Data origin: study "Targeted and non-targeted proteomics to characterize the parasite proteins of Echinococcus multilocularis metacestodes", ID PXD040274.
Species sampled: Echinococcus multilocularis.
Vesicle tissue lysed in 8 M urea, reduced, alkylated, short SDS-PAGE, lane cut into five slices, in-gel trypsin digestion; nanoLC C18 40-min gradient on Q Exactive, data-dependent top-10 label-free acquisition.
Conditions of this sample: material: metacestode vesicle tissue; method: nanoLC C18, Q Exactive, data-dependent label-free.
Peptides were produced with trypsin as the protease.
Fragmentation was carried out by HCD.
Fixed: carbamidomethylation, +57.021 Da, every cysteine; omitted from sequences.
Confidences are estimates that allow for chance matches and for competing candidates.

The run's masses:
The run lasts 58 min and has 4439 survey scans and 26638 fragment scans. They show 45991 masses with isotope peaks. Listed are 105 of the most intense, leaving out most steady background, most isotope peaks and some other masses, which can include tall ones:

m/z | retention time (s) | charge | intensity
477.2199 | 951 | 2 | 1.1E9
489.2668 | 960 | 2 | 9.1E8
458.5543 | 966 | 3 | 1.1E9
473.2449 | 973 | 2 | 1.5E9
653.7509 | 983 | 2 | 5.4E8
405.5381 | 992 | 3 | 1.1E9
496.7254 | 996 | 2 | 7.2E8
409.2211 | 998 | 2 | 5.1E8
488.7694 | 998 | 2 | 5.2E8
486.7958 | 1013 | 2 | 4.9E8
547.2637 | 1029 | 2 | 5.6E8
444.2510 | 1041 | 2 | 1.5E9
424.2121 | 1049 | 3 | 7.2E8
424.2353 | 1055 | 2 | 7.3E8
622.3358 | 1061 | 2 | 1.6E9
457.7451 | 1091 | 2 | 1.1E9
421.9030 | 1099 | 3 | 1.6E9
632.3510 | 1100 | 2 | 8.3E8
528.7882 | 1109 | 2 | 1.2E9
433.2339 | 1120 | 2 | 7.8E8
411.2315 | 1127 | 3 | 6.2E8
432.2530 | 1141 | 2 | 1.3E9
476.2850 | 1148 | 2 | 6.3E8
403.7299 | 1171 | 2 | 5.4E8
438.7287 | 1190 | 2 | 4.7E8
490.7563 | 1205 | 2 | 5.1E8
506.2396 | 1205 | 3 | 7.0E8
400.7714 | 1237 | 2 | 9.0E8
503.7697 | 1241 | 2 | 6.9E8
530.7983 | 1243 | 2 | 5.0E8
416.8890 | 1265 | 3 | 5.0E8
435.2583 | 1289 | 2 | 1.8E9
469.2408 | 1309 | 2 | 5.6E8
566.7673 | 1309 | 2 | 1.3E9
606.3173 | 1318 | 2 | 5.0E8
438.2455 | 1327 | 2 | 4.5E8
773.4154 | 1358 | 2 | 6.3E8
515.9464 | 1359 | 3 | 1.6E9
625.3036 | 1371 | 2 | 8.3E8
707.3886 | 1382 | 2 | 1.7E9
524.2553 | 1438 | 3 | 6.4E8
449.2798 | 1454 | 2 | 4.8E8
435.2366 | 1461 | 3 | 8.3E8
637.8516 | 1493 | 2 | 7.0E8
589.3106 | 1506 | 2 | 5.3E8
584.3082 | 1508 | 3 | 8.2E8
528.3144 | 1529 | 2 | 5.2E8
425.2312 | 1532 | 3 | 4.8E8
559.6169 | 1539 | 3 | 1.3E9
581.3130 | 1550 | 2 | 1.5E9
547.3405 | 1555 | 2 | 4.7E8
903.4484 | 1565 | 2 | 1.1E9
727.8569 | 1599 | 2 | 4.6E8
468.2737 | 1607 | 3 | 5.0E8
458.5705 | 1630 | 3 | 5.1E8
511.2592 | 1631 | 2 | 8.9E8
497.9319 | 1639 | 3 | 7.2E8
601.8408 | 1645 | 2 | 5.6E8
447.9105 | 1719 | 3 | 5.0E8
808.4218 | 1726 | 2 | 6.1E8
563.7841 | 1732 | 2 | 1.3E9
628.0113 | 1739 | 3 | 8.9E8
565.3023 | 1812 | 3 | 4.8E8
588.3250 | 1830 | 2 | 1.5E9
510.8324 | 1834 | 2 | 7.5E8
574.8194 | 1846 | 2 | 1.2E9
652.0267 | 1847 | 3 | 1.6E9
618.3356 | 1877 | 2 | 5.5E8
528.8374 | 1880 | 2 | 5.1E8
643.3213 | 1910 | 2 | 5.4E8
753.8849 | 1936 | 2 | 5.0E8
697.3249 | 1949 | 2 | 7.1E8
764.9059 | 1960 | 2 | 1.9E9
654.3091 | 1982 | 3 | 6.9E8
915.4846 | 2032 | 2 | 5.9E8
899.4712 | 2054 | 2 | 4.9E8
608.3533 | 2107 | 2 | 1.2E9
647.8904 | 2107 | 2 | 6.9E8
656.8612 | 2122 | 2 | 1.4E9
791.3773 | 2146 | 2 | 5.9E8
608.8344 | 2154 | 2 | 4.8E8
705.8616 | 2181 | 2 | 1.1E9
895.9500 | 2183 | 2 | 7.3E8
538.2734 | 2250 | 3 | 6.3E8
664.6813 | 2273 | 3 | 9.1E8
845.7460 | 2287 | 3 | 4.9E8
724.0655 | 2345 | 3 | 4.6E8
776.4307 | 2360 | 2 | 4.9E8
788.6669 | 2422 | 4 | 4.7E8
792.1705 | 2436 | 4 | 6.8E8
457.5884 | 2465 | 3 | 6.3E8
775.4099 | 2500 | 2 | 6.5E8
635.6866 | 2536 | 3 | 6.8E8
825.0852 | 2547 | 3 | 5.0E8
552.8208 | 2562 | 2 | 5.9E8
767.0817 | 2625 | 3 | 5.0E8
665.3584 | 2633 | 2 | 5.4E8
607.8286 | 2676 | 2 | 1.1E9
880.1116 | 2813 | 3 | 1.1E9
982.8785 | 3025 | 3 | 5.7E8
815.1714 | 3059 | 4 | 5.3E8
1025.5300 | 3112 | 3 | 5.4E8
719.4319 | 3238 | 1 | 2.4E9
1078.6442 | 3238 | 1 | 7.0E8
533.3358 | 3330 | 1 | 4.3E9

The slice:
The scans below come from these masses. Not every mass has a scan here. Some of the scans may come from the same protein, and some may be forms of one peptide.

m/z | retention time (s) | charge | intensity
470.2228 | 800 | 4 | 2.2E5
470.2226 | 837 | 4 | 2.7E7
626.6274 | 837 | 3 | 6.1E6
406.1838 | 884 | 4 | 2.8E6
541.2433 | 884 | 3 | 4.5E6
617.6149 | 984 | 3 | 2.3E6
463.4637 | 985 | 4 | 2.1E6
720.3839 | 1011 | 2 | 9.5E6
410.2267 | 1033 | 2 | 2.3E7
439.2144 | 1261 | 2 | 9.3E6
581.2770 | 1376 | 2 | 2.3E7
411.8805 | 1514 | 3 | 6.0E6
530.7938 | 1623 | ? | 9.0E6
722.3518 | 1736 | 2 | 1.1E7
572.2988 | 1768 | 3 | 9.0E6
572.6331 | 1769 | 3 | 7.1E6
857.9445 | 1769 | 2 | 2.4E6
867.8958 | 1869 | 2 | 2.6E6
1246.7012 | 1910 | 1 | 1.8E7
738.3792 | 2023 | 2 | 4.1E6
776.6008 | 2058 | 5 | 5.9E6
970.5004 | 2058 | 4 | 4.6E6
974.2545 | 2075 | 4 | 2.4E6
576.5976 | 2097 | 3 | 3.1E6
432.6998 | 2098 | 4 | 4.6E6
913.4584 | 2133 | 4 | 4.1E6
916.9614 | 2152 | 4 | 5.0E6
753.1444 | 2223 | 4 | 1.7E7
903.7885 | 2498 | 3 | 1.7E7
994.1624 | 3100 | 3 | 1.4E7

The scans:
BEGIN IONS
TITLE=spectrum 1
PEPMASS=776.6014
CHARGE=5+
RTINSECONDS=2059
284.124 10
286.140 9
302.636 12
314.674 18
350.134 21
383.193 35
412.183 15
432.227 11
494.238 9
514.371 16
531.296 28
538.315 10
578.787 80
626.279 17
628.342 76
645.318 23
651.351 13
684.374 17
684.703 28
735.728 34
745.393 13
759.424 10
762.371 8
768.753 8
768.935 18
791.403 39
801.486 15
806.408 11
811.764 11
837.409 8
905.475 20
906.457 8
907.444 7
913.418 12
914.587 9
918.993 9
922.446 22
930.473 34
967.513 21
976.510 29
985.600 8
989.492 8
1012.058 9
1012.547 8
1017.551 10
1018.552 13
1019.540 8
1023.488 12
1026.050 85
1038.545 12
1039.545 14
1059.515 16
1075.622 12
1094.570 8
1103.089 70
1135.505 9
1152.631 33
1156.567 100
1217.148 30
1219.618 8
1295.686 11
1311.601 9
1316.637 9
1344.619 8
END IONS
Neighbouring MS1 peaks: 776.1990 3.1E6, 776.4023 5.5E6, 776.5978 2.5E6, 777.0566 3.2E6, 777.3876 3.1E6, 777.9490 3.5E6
Peptide: VKKPHVEVGTPEVEAHVDVPGVEVGMPEGQVDVGMPK via the M+3 peak
Certainty: fairly high, 90%
Next best: n/a
Assigned peaks:
432.227  y4
531.296  y5
745.393  y7
930.473  y9
1059.515  y10
1156.567  y11
578.787  y11++
1344.619  y13
1075.622  b10
538.315  b10++
918.993  b17++
976.510  b18++
1026.050  b19++
684.374  b19+++
1103.089  b21++
735.728  b21+++
1152.631  b22++
768.753  b22+++
1217.148  b23++
811.764  b23+++
967.513  b18-H2O++
1094.570  b21-NH3++
284.124  PEG internal
286.140  EVG internal
383.193  PGVE internal
412.183  PEGQ internal
626.279  PEGQVD internal
684.703  b19+++ isotope

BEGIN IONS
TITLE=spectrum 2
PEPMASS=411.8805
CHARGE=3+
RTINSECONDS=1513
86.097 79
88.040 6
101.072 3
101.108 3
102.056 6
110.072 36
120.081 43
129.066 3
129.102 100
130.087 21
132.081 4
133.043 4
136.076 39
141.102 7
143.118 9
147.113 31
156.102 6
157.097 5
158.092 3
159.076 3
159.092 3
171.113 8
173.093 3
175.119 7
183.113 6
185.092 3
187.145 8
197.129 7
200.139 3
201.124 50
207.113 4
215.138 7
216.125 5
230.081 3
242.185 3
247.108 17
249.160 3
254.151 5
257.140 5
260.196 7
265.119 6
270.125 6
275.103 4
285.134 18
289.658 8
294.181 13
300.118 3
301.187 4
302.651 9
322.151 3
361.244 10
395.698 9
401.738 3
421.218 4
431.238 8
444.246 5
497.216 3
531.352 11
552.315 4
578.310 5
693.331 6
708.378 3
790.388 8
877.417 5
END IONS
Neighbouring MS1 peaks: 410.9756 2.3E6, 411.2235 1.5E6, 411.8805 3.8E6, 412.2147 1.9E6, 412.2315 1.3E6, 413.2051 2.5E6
Peptide: DIKSPDFHFK
Certainty: high, 99%
Next best: n/a
Assigned peaks:
147.113  y1
294.181  y2
431.238  y3
216.125  y3++
578.310  y4
289.658  y4++
693.331  y5
790.388  y6
395.698  y6++
877.417  y7
444.246  b4
129.102  y1-H2O
130.087  y1-NH3
88.040  a1
201.124  a2
157.097  SP-CO internal
185.092  SP internal
242.185  IK internal
257.140  FH-CO internal
285.134  FH internal
300.118  SPD internal
497.216  PDFH internal
86.097  imm(L/I)
101.108  imm(K)
110.072  imm(H)
120.081  imm(F)

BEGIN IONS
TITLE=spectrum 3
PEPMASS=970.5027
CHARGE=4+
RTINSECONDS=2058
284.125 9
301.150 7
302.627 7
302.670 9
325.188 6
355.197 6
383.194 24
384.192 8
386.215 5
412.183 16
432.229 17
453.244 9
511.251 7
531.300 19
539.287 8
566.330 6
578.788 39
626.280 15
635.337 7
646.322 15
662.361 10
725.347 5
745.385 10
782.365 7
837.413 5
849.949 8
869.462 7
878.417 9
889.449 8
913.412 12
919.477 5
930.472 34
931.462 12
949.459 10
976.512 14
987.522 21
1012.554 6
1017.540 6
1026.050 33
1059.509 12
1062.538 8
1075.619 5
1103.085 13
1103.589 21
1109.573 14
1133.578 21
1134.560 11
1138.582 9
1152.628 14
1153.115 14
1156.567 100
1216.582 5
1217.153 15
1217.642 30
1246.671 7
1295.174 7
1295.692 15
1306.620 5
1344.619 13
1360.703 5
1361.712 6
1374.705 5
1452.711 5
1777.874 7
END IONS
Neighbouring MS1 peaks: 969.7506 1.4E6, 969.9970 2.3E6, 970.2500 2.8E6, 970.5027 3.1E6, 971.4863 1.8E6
Peptide: VKKPHVEVGTPEVEAHVDVPGVEVGMPEGQVDVGMPK via the M+3 peak
Certainty: fairly high, 90%
Next best: n/a
Assigned peaks:
432.229  y4
531.300  y5
646.322  y6
745.385  y7
930.472  y9
1059.509  y10
1156.567  y11
578.788  y11++
1344.619  y13
1075.619  b10
869.462  b16++
976.512  b18++
1026.050  b19++
1103.085  b21++
1152.628  b22++
1217.153  b23++
1295.174  b25++
1360.703  b26++
1017.540  b19-NH3++
284.125  PEG internal
355.197  VGTP internal
383.194  PGVE internal
412.183  PEGQ internal
511.251  PEGQV internal
626.280  PEGQVD internal
1103.589  b21++ isotope

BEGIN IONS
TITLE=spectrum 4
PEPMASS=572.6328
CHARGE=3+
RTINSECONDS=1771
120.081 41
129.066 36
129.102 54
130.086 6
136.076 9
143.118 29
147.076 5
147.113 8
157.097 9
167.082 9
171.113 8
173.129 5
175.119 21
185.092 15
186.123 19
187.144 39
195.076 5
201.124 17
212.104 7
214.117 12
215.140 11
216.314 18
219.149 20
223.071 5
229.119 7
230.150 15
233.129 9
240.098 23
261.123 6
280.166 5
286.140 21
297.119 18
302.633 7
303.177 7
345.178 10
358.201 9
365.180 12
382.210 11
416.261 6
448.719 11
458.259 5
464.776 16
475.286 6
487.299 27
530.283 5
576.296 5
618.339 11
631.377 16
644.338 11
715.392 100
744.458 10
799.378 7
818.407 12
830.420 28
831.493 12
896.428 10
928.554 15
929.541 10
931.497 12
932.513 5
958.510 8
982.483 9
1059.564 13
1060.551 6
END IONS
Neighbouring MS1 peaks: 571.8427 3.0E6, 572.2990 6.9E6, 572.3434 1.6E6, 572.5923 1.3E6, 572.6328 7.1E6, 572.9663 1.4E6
Peptide: EQGIDITKDPMALQR via the M+1 peak
Certainty: high, 99%
Next best: n/a
Assigned peaks:
175.119  y1
303.177  y2
416.261  y3
487.299  y4
618.339  y5
715.392  y6
358.201  y6++
830.420  y7
958.510  y8
1059.564  y9
530.283  y9++
644.338  y11++
240.098  b2-H2O
297.119  b3-H2O
982.483  b9-H2O
286.140  GID internal
345.178  TKD internal
458.259  DITK internal

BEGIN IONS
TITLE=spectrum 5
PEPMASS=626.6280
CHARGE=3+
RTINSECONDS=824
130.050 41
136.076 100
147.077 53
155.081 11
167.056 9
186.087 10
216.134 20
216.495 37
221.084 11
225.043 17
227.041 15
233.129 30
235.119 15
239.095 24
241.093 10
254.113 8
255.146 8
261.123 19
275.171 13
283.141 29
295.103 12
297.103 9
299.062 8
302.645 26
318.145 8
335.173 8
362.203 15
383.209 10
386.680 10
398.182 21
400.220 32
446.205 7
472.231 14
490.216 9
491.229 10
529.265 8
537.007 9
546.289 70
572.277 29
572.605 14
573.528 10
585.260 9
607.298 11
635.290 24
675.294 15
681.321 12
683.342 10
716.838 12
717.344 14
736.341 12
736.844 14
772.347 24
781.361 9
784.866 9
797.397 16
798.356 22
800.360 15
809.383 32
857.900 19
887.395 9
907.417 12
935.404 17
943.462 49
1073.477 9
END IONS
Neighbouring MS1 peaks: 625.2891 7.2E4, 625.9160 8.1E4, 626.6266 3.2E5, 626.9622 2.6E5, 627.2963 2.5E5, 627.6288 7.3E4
Peptide: YPGQASGHHPYHPSSKQ
Certainty: high, 99%
Next best: n/a
Assigned peaks:
147.077  y1
275.171  y2
362.203  y3
546.289  y5
683.342  y6
943.462  y8
472.231  y8++
681.321  y12++
716.838  y13++
809.383  y15++
857.900  y16++
261.123  b2
318.145  b3
446.205  b4
798.356  b8
935.404  b9
130.050  y1-NH3
529.265  y5-NH3
772.347  y14-NH3++
800.360  y15-H2O++
233.129  a2
907.417  a9
155.081  PG internal
186.087  GQ internal
216.134  SK internal
235.119  HP internal
283.141  PGQ internal
398.182  HPY internal
400.220  PSSK internal
136.076  imm(Y)
717.344  y13++ isotope

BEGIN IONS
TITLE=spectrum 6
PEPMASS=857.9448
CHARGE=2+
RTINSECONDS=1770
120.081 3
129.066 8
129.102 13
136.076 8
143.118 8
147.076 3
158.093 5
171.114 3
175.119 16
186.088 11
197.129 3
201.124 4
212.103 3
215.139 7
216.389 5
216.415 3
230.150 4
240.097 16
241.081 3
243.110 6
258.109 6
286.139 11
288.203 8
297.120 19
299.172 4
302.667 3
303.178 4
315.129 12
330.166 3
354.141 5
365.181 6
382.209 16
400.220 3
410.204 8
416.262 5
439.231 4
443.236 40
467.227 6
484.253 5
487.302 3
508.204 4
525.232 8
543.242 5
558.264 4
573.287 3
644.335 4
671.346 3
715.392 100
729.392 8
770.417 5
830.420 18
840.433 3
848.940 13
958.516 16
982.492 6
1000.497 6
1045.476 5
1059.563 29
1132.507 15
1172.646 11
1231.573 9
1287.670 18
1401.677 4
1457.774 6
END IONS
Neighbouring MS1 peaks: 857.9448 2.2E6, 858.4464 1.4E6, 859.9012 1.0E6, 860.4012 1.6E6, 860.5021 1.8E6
Peptide: EQGIDITKDPMALQR
Certainty: high, 99%
Next best: n/a
Assigned peaks:
175.119  y1
303.178  y2
416.262  y3
487.302  y4
715.392  y6
830.420  y7
958.516  y8
1059.563  y9
1172.646  y10
1287.670  y11
644.335  y11++
1457.774  y13
729.392  y13++
258.109  b2
315.129  b3
543.242  b5
443.236  b8++
1000.497  b9
158.093  y1-NH3
240.097  b2-H2O
241.081  b2-NH3
297.120  b3-H2O
410.204  b4-H2O
525.232  b5-H2O
982.492  b9-H2O
848.940  p-H2O++
143.118  GI-CO internal
171.114  GI internal
186.088  QG internal
197.129  IT-H2O internal
215.139  IT internal
230.150  TK internal
286.139  GID internal
299.172  QGI internal
330.166  DIT internal

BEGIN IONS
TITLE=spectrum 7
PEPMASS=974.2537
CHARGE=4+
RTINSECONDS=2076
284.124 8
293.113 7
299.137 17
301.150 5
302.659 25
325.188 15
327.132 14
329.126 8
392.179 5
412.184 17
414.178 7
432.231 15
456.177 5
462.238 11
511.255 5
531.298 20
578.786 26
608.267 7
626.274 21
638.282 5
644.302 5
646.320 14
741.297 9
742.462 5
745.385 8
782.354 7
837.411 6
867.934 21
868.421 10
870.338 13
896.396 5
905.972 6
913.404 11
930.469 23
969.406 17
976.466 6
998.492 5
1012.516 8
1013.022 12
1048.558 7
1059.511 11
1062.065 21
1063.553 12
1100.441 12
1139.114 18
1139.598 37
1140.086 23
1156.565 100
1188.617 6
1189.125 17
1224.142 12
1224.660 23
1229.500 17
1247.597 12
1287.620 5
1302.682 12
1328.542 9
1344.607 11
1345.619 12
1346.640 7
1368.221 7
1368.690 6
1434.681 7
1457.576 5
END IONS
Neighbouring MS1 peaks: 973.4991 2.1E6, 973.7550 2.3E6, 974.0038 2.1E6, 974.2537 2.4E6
Peptide: VKKPHVEVGTPEVEAHVDVPGVEVGM[Oxidation]PEGQVDVGMPK via the M+2 peak
Certainty: low, 50%
Next best: VKKPHVEVGTPEVEAHVDVP[Oxidation]GVEVGMPEGQVDVGMPK via the M+2 peak (very low, 5%); something unlisted (low, 45%)
The peaks do not settle the modification site.
Assigned peaks for the first candidate:
432.231  y4
531.298  y5
646.320  y6
745.385  y7
930.469  y9
1059.511  y10
1156.565  y11
578.786  y11++
1368.690  b26++
1287.620  y25-NH3++
284.124  PEG internal
412.184  PEGQ internal
626.274  PEGQVD internal

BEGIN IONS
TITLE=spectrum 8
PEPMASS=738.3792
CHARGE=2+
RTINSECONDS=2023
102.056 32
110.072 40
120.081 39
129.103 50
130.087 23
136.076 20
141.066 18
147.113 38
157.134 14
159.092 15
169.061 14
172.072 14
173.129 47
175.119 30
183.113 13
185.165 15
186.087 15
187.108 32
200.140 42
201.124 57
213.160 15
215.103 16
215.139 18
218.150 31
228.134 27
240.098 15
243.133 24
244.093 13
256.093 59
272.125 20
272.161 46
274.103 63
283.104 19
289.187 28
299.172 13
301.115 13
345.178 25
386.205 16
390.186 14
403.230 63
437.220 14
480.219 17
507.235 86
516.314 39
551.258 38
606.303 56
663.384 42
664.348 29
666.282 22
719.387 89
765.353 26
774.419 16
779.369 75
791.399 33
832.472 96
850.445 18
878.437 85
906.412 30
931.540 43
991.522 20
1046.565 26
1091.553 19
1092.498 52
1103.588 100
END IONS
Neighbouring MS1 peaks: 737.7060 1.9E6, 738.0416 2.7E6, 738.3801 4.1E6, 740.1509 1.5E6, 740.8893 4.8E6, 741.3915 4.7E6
Peptide: ASDVGDVILVGGMSR
Certainty: high, 99%
Next best: n/a
Assigned peaks:
175.119  y1
507.235  y5
606.303  y6
719.387  y7
832.472  y8
931.540  y9
1046.565  y10
1103.588  y11
274.103  b3
141.066  b2-H2O
256.093  b3-H2O
272.125  DVG internal
Probably mixed in: LGEHNIDVLEGNEQFINAAK, charge 3, m/z 737.71; its peaks: y1 147.113, y2 218.150, y3 289.187, y4 403.230, y5 516.314, b5 551.258, y6 663.384, b7 779.369, b8 878.437, b9 991.522, y10 1091.553

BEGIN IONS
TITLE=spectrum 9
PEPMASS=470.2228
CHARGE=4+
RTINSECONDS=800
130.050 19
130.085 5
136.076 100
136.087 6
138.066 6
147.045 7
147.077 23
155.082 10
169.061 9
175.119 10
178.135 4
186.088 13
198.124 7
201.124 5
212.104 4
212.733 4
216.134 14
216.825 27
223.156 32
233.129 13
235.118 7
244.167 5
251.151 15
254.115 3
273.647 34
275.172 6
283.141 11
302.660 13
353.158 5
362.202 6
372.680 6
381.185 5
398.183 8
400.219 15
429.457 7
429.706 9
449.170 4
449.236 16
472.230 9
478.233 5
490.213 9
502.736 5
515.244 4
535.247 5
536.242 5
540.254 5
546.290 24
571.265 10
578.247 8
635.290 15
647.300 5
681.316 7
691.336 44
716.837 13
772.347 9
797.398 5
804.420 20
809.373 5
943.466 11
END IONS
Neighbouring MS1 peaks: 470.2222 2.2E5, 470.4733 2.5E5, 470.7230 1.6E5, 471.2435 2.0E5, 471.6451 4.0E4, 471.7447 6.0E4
Same neutral mass as scan 5, in a different charge state and at about the same time. Shared peaks include that scan's y2, y3, y5, y8, y8++, y12++, y13++ and y15++.
Peptide: YPGQASGHHPYHPSSKQ
Certainty: high, 99%
Next best: n/a
Assigned peaks:
147.077  y1
275.172  y2
362.202  y3
449.236  y4
546.290  y5
273.647  y5++
943.466  y8
472.230  y8++
681.316  y12++
716.837  y13++
478.233  y13+++
809.373  y15++
429.457  y16++++
535.247  b15+++
130.050  y1-NH3
772.347  y14-NH3++
233.129  a2
155.082  PG internal
186.088  GQ internal
198.124  SK-H2O internal
216.134  SK internal
235.118  HP internal
283.141  PGQ internal
353.158  ASGH internal
398.183  HPY internal
400.219  PSSK internal
136.076  imm(Y)
429.706  y16++++ isotope

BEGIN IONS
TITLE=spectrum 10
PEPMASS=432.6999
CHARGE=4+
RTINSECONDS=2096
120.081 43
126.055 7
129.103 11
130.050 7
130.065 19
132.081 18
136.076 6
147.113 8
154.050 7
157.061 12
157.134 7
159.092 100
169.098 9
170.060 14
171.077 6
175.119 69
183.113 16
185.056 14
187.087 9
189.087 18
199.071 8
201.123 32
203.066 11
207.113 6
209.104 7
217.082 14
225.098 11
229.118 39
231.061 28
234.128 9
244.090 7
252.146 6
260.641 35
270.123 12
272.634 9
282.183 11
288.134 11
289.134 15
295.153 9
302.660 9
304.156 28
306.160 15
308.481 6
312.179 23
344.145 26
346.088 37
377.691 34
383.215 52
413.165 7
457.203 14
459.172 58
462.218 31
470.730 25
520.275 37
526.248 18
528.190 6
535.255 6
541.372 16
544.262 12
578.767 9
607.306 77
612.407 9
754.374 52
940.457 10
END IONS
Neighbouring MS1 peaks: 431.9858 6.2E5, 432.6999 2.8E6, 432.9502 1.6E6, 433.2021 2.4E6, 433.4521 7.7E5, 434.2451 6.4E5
Peptide: LDDDISEWFSHAHR
Certainty: high, 99%
Next best: n/a
Assigned peaks:
175.119  y1
312.179  y2
383.215  y3
520.275  y4
260.641  y4++
607.306  y5
304.156  y5++
754.374  y6
377.691  y6++
940.457  y7
470.730  y7++
535.255  y8++
578.767  y9++
462.218  y11+++
229.118  b2
344.145  b3
459.172  b4
295.153  y2-NH3
526.248  y8-H2O++
201.123  a2
189.087  SE-CO internal
199.071  SE-H2O internal
203.066  DD-CO internal
209.104  HA internal
217.082  SE internal
225.098  SH internal
231.061  DD internal
346.088  DDD internal
120.081  imm(F)
159.092  imm(W)

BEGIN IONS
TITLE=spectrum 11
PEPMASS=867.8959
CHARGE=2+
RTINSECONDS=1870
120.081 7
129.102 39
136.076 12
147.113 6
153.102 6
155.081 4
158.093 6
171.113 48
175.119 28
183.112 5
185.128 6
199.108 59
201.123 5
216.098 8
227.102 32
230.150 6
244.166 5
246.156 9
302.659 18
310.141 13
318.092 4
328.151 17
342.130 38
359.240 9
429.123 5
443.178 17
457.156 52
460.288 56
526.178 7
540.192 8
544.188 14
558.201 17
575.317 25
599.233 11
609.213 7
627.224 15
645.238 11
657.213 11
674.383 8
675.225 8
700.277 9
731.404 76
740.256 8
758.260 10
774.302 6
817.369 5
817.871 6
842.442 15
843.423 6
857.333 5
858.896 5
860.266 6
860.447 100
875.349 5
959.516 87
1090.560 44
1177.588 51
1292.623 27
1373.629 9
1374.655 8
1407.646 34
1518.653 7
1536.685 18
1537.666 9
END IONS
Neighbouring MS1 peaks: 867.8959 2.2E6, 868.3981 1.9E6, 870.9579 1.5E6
Peptide: TPEDDSMVEGVDTLAR
Certainty: high, 99%
Next best: n/a
Assigned peaks:
175.119  y1
246.156  y2
359.240  y3
460.288  y4
575.317  y5
674.383  y6
731.404  y7
860.447  y8
959.516  y9
1090.560  y10
1177.588  y11
1292.623  y12
1407.646  y13
1536.685  y14
817.369  y15++
199.108  b2
328.151  b3
443.178  b4
558.201  b5
645.238  b6
875.349  b8
158.093  y1-NH3
842.442  y8-H2O
843.423  y8-NH3
310.141  b3-H2O
540.192  b5-H2O
627.224  b6-H2O
758.260  b7-H2O
857.333  b8-H2O
171.113  a2
858.896  p-H2O++
185.128  LA internal
227.102  PE internal
318.092  DDS internal
342.130  PED internal
457.156  PEDD internal
544.188  PEDDS internal
675.225  PEDDSM internal
817.871  y15++ isotope

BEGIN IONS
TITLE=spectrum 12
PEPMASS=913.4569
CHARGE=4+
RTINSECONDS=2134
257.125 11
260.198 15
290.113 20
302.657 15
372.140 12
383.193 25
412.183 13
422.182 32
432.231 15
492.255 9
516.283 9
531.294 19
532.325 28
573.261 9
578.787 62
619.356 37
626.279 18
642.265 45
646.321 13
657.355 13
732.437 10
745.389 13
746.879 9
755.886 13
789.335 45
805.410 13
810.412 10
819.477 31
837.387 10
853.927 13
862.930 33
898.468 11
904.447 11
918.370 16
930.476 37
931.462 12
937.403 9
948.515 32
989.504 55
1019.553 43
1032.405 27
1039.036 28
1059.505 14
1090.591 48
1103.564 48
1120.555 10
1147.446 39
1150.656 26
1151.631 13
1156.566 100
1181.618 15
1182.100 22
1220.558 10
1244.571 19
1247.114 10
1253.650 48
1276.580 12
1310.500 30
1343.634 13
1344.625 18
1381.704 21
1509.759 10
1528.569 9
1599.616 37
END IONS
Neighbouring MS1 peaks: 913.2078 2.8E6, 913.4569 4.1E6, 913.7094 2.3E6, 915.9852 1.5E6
Peptide: KPHVEVGTPEVEAHVDVPGVEVGMPEGQVDVGMPK via the M+2 peak
Certainty: fairly high, 90%
Next best: n/a
Assigned peaks:
432.231  y4
531.294  y5
646.321  y6
745.389  y7
930.476  y9
1059.505  y10
1156.566  y11
578.787  y11++
1344.625  y13
755.886  b14++
805.410  b15++
862.930  b16++
989.504  b19++
1039.036  b20++
1103.564  b21++
1181.618  b23++
1247.114  b24++
904.447  y18-H2O++
1343.634  y26-H2O++
746.879  b14-H2O++
853.927  b16-H2O++
383.193  PGVE internal
412.183  PEGQ internal
626.279  PEGQVD internal

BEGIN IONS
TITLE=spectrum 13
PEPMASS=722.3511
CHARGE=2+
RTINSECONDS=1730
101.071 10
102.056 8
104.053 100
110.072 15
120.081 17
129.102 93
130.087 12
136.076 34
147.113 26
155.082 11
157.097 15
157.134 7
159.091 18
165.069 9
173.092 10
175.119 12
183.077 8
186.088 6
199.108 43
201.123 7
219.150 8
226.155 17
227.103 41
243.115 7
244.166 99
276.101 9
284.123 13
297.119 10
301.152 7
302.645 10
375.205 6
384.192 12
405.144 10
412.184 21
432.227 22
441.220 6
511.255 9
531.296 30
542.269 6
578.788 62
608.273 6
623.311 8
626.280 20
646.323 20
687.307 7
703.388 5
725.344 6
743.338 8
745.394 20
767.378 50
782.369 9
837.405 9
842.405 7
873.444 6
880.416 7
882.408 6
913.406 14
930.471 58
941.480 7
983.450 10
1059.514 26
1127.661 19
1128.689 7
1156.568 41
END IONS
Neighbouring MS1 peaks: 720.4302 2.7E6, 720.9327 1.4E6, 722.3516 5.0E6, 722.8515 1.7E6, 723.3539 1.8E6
Peptide: VGMPEGQVDVGMPK
Certainty: high, 99%
Next best: n/a
Assigned peaks:
147.113  y1
244.166  y2
375.205  y3
432.227  y4
531.296  y5
646.323  y6
745.394  y7
873.444  y8
930.471  y9
1059.514  y10
1156.568  y11
578.788  y11++
157.097  b2
913.406  b9
130.087  y1-NH3
226.155  y2-H2O
129.102  a2
186.088  GQ internal
199.108  PE-CO internal
227.103  PE internal
284.123  PEG internal
412.184  PEGQ internal
511.255  PEGQV internal
626.280  PEGQVD internal
101.071  imm(Q)
102.056  imm(E)
104.053  imm(M)

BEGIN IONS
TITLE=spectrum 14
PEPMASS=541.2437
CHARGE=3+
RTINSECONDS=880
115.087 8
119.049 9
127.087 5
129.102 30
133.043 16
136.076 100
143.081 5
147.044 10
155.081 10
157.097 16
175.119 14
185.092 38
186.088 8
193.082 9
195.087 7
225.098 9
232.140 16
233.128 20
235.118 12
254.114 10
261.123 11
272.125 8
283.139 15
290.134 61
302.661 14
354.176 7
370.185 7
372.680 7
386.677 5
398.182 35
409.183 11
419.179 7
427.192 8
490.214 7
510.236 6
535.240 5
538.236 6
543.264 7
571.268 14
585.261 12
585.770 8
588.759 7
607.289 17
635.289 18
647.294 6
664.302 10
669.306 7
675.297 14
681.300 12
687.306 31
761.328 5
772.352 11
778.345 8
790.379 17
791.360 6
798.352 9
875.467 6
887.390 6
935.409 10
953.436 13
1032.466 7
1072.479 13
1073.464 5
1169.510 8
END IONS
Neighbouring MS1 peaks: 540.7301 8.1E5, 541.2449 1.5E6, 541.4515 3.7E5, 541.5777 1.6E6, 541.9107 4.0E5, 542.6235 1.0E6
Relative to scan 9, the neutral mass is about 256.15 Da lighter. Moved by the same mass, divided by the ion's charge: that scan's y4 to 193.082 (y2 here), y5 to 290.134 (y3 here), y8 to 687.306 (y6 here), y13++ to 588.759 (y11++ here), y15++ to 681.300 (y13++ here).
Peptide: YPGQASGHHPYHPSS
Certainty: high, 99%
Next best: n/a
Assigned peaks:
193.082  y2
290.134  y3
427.192  y4
687.306  y6
588.759  y11++
681.300  y13++
261.123  b2
798.352  b8
935.409  b9
1032.466  b10
272.125  y3-H2O
409.183  y4-H2O
669.306  y6-H2O
233.128  a2
535.240  p-H2O+++
283.139  PGQ internal
354.176  PGQA internal
398.182  HPY internal
419.179  SGHH internal
136.076  imm(Y)

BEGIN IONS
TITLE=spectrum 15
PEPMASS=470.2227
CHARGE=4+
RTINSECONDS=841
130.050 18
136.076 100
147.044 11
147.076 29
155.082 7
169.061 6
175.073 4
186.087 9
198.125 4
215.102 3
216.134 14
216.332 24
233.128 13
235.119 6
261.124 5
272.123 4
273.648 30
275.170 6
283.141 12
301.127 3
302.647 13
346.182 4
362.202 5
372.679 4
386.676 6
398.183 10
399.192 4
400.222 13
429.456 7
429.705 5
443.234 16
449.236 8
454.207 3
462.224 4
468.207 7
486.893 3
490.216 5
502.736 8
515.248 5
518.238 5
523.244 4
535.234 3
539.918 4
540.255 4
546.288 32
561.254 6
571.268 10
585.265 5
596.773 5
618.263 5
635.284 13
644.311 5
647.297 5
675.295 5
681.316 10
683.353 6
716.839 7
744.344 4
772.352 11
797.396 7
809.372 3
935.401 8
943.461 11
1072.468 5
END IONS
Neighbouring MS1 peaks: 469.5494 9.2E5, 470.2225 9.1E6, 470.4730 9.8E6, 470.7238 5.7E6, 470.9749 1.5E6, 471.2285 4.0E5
The same precursor as scan 9. The peaks in common include scan 9's y4, y5, y5++, y8, y12++, y13++, y15++ and y16++++.
Peptide: YPGQASGHHPYHPSSKQ
Certainty: high, 99%
Next best: n/a
Assigned peaks:
147.076  y1
275.170  y2
362.202  y3
449.236  y4
546.288  y5
273.648  y5++
683.353  y6
943.461  y8
681.316  y12++
716.839  y13++
809.372  y15++
539.918  y15+++
429.456  y16++++
261.124  b2
935.401  b9
468.207  b9++
535.234  b15+++
130.050  y1-NH3
772.352  y14-NH3++
233.128  a2
155.082  PG internal
175.073  SS internal
186.087  GQ internal
198.125  SK-H2O internal
216.134  SK internal
235.119  HP internal
272.123  PSS internal
283.141  PGQ internal
301.127  YH internal
398.183  HPY internal
136.076  imm(Y)
429.705  y16++++ isotope
540.255  y15+++ isotope

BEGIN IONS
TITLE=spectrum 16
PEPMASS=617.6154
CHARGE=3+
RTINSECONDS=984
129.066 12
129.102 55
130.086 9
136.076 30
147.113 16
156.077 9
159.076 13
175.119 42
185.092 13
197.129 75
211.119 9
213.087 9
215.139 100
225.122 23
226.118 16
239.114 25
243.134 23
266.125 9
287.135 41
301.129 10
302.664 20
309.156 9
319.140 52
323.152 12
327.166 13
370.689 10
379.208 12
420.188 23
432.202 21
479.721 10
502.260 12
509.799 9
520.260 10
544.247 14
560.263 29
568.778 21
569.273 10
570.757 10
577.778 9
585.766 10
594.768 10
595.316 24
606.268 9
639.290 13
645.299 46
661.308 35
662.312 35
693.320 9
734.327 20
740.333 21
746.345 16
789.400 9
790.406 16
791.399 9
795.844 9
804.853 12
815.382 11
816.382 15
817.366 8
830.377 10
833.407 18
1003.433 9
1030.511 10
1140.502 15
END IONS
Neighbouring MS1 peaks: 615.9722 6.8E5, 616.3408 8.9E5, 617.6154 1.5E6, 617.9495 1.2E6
Peptide: ELETTHHQETPQTHY
Certainty: high, 99%
Next best: n/a
Assigned peaks:
319.140  y2
420.188  y3
645.299  y5
323.152  y5++
746.345  y6
1140.502  y9
570.757  y9++
639.290  y10++
740.333  y12++
804.853  y13++
243.134  b2
301.129  y2-H2O
795.844  y13-H2O++
225.122  b2-H2O
693.320  b6-H2O
830.377  b7-H2O
479.721  b8-H2O++
544.247  b9-H2O++
594.768  b10-H2O++
215.139  a2
309.156  TPQ-H2O internal
327.166  TPQ internal
136.076  imm(Y)

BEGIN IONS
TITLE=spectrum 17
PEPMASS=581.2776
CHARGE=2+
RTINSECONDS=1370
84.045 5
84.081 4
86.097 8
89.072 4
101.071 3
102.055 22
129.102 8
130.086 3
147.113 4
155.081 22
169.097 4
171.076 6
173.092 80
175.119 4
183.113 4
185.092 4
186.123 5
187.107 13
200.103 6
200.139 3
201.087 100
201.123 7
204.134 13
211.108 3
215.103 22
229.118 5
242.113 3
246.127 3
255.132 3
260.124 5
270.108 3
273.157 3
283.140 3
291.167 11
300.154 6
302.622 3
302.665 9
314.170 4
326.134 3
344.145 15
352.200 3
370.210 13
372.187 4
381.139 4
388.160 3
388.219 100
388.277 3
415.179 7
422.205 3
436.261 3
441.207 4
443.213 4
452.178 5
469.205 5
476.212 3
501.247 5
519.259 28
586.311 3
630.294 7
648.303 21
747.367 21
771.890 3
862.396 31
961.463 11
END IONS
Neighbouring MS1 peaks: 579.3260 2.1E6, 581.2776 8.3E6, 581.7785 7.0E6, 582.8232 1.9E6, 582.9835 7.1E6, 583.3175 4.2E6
Peptide: AEVDVEMPSGK
Certainty: high, 99%
Next best: n/a
Assigned peaks:
147.113  y1
204.134  y2
291.167  y3
388.219  y4
519.259  y5
648.303  y6
747.367  y7
862.396  y8
961.463  y9
201.087  b2
300.154  b3
415.179  b4
129.102  y1-H2O
130.086  y1-NH3
186.123  y2-H2O
187.107  y2-NH3
273.157  y3-H2O
370.210  y4-H2O
501.247  y5-H2O
630.294  y6-H2O
173.092  a2
185.092  PS internal
201.123  EV-CO internal
211.108  EV-H2O internal
215.103  VD internal
229.118  EV internal
242.113  PSG internal
314.170  VDV internal
326.134  EVD-H2O internal
344.145  EVD internal
443.213  EVDV internal
84.045  imm(E-H2O)
84.081  imm(K-NH3)
102.055  imm(E)

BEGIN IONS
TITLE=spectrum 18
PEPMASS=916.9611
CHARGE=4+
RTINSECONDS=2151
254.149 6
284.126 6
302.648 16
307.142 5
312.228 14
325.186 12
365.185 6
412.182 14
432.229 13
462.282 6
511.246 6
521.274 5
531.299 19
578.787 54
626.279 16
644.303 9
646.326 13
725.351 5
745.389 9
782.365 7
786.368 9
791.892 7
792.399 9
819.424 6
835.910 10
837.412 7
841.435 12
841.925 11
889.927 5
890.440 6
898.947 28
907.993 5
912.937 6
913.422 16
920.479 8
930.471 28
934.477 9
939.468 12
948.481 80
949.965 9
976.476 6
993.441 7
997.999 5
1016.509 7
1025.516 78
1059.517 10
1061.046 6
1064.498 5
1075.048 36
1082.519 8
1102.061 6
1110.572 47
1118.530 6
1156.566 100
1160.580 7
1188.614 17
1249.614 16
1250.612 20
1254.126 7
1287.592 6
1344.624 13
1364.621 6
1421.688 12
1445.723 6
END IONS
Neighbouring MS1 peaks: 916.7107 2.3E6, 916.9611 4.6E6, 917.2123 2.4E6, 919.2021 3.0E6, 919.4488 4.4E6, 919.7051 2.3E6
Peptide: KPHVEVGTPEVEAHVDVPGVEVGM[Oxidation]PEGQVDVGMPK
Certainty: low, 50%
Next best: KPHVEVGTPEVEAHVDVP[Oxidation]GVEVGMPEGQVDVGMPK (very low, 25%); KPHVEVGTPEVEAH[Oxidation]VDVPGVEVGMPEGQVDVGMPK (very low, 10%); something unlisted (very low, 15%)
The peaks do not settle the modification site.
Assigned peaks for the first candidate:
432.229  y4
531.299  y5
646.326  y6
745.389  y7
930.471  y9
1059.517  y10
1156.566  y11
578.787  y11++
1025.516  y30+++
462.282  b4
786.368  y15-NH3++
912.937  y18-NH3++
254.149  VPG internal
284.126  PEG internal
412.182  PEGQ internal
626.279  PEGQVD internal

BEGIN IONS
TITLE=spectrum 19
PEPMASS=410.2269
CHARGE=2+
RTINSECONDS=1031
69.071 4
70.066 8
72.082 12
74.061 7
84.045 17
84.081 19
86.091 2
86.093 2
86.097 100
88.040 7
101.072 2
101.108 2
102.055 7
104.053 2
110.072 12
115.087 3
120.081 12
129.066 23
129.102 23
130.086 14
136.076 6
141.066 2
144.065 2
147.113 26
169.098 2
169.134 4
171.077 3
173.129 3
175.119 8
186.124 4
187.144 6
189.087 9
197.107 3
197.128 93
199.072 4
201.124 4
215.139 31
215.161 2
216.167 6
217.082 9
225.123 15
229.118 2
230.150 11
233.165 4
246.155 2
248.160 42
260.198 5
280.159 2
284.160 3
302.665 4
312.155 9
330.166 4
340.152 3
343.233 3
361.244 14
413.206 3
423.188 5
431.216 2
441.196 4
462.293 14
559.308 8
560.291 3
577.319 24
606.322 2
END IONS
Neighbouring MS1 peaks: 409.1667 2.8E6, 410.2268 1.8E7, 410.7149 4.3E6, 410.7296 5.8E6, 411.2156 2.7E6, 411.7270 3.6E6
Peptide: not identified

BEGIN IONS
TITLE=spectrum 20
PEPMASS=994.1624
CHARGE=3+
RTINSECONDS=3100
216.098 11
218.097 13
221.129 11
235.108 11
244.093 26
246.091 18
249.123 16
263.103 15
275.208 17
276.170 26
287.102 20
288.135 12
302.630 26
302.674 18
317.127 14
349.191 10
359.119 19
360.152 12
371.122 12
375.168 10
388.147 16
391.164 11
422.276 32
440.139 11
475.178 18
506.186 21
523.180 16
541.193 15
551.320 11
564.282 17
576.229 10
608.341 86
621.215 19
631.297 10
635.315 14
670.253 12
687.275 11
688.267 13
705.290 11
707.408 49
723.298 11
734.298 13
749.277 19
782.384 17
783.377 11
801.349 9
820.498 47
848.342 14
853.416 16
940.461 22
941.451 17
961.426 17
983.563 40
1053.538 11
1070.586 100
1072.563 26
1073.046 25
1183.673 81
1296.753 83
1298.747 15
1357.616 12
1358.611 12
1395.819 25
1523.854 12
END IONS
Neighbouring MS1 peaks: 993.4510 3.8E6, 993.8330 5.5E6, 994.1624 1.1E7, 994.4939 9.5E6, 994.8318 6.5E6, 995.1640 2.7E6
Peptide: STNGDTFLGGEDFDQVLLSYLVGEFKK via the M+1 peak
Certainty: high, 98%
Next best: n/a
Assigned peaks:
275.208  y2
422.276  y3
551.320  y4
608.341  y5
707.408  y6
820.498  y7
983.563  y8
1070.586  y9
1183.673  y10
1296.753  y11
1395.819  y12
1072.563  y19++
360.152  b4
475.178  b5
576.229  b6
723.298  b7
705.290  b7-H2O
216.098  TN internal
221.129  TF-CO internal
235.108  DF-CO internal
244.093  DQ internal
249.123  TF internal
263.103  DF internal
276.170  FK internal
359.119  GGED internal
388.147  TNGD internal
391.164  FDQ internal
506.186  DFDQ internal

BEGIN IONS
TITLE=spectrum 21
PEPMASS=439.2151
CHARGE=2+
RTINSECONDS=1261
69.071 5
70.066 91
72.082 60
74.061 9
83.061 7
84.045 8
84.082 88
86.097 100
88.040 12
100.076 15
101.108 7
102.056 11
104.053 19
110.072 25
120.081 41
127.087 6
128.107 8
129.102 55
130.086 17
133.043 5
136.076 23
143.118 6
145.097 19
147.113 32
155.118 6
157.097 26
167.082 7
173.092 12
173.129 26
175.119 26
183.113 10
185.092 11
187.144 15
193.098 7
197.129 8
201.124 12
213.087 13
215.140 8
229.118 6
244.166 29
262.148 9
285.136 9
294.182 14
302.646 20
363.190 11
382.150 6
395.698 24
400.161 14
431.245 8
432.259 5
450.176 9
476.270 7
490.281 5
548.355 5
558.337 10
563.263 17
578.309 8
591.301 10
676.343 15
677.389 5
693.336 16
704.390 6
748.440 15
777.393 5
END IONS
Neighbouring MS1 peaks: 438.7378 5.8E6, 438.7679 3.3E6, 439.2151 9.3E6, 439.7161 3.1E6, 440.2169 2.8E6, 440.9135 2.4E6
Relative to scan 2, this peptide measures about 356.20 Da lighter. The peaks in common include that scan's y1, y2, y3, y4, y5 and y6++.
Peptide: SPDFHFK
Certainty: high, 99%
Next best: n/a
Assigned peaks:
147.113  y1
294.182  y2
431.245  y3
578.309  y4
693.336  y5
395.698  y6++
185.092  b2
129.102  y1-H2O
130.086  y1-NH3
167.082  b2-H2O
157.097  a2
400.161  DFH internal
70.066  imm(P)
84.082  imm(K-NH3)
88.040  imm(D)
101.108  imm(K)
110.072  imm(H)
120.081  imm(F)

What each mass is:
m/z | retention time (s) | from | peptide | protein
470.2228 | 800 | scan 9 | YPGQASGHHPYHPSSKQ | Expressed conserved protein (A0A068Y422)
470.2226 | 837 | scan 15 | YPGQASGHHPYHPSSKQ | Expressed conserved protein (A0A068Y422)
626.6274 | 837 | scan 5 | YPGQASGHHPYHPSSKQ | Expressed conserved protein (A0A068Y422)
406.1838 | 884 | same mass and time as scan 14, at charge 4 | YPGQASGHHPYHPSS | Expressed conserved protein (A0A068Y422)
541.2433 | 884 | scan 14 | YPGQASGHHPYHPSS | Expressed conserved protein (A0A068Y422)
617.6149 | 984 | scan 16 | ELETTHHQETPQTHY | Protein AHNAK2 (A0A068YCK1)
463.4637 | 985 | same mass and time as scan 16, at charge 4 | ELETTHHQETPQTHY | Protein AHNAK2 (A0A068YCK1)
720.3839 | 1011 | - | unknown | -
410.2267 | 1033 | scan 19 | unknown | -
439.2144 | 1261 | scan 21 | SPDFHFK | Protein AHNAK2 (A0A068YCK1)
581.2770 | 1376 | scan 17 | AEVDVEMPSGK | Protein AHNAK2 (A0A068YCK1)
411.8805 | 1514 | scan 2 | DIKSPDFHFK | Protein AHNAK2 (A0A068YCK1)
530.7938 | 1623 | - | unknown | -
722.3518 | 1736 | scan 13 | VGMPEGQVDVGMPK | Protein AHNAK2 (A0A068YCK1)
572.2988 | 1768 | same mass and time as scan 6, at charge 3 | EQGIDITKDPMALQR | Heat shock protein 70 (A0A068YL31)
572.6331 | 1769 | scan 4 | EQGIDITKDPMALQR via the M+1 peak | Heat shock protein 70 (A0A068YL31)
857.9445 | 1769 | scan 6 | EQGIDITKDPMALQR | Heat shock protein 70 (A0A068YL31)
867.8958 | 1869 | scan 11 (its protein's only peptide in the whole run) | TPEDDSMVEGVDTLAR | NADH dehydrogenase ubiquinone iron sulfur (A0A068YF50) (rests on one peptide)
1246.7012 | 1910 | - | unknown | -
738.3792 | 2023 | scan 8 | ASDVGDVILVGGMSR | Heat shock protein 70 (A0A068YL31)
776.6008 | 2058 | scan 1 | VKKPHVEVGTPEVEAHVDVPGVEVGMPEGQVDVGMPK via the M+3 peak | Protein AHNAK2 (A0A068YCK1)
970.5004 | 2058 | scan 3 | VKKPHVEVGTPEVEAHVDVPGVEVGMPEGQVDVGMPK via the M+3 peak | Protein AHNAK2 (A0A068YCK1)
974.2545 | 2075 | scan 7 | VKKPHVEVGTPEVEAHVDVPGVEVGM[Oxidation]PEGQVDVGMPK via the M+2 peak (uncertain) | Protein AHNAK2 (A0A068YCK1), if the peptide is right
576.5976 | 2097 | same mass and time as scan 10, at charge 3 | LDDDISEWFSHAHR | Protein AHNAK2 (A0A068YCK1)
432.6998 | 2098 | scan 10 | LDDDISEWFSHAHR | Protein AHNAK2 (A0A068YCK1)
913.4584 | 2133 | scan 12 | KPHVEVGTPEVEAHVDVPGVEVGMPEGQVDVGMPK via the M+2 peak | Protein AHNAK2 (A0A068YCK1)
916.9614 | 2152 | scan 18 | KPHVEVGTPEVEAHVDVPGVEVGM[Oxidation]PEGQVDVGMPK (site uncertain) | Protein AHNAK2 (A0A068YCK1)
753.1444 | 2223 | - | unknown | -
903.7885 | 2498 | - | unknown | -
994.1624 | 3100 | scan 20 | STNGDTFLGGEDFDQVLLSYLVGEFKK via the M+1 peak | Heat shock protein 70 (A0A068YL31)

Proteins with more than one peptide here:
- Scans 1, 2, 3, 10, 12, 13, 16, 17, 18 and 21: 8 peptides of Protein AHNAK2 (EmuJ_000760400, A0A068YCK1). These scans cover residues 777-787, 793-802, 830-843, 1184-1220, 1794-1807 and 1961-1975 of its 1975 residues. Scan 7 may belong here too.
- Scans 4, 6, 8 and 20: 3 peptides of Heat shock protein 70 (EmuJ_001065400, A0A068YL31). These scans cover residues 243-284 and 354-368 of its 458 residues.
- Scans 5, 9, 14 and 15: 2 peptides of Expressed conserved protein (EmuJ_000412500, A0A068Y422). These scans cover residues 108-124 of its 124 residues.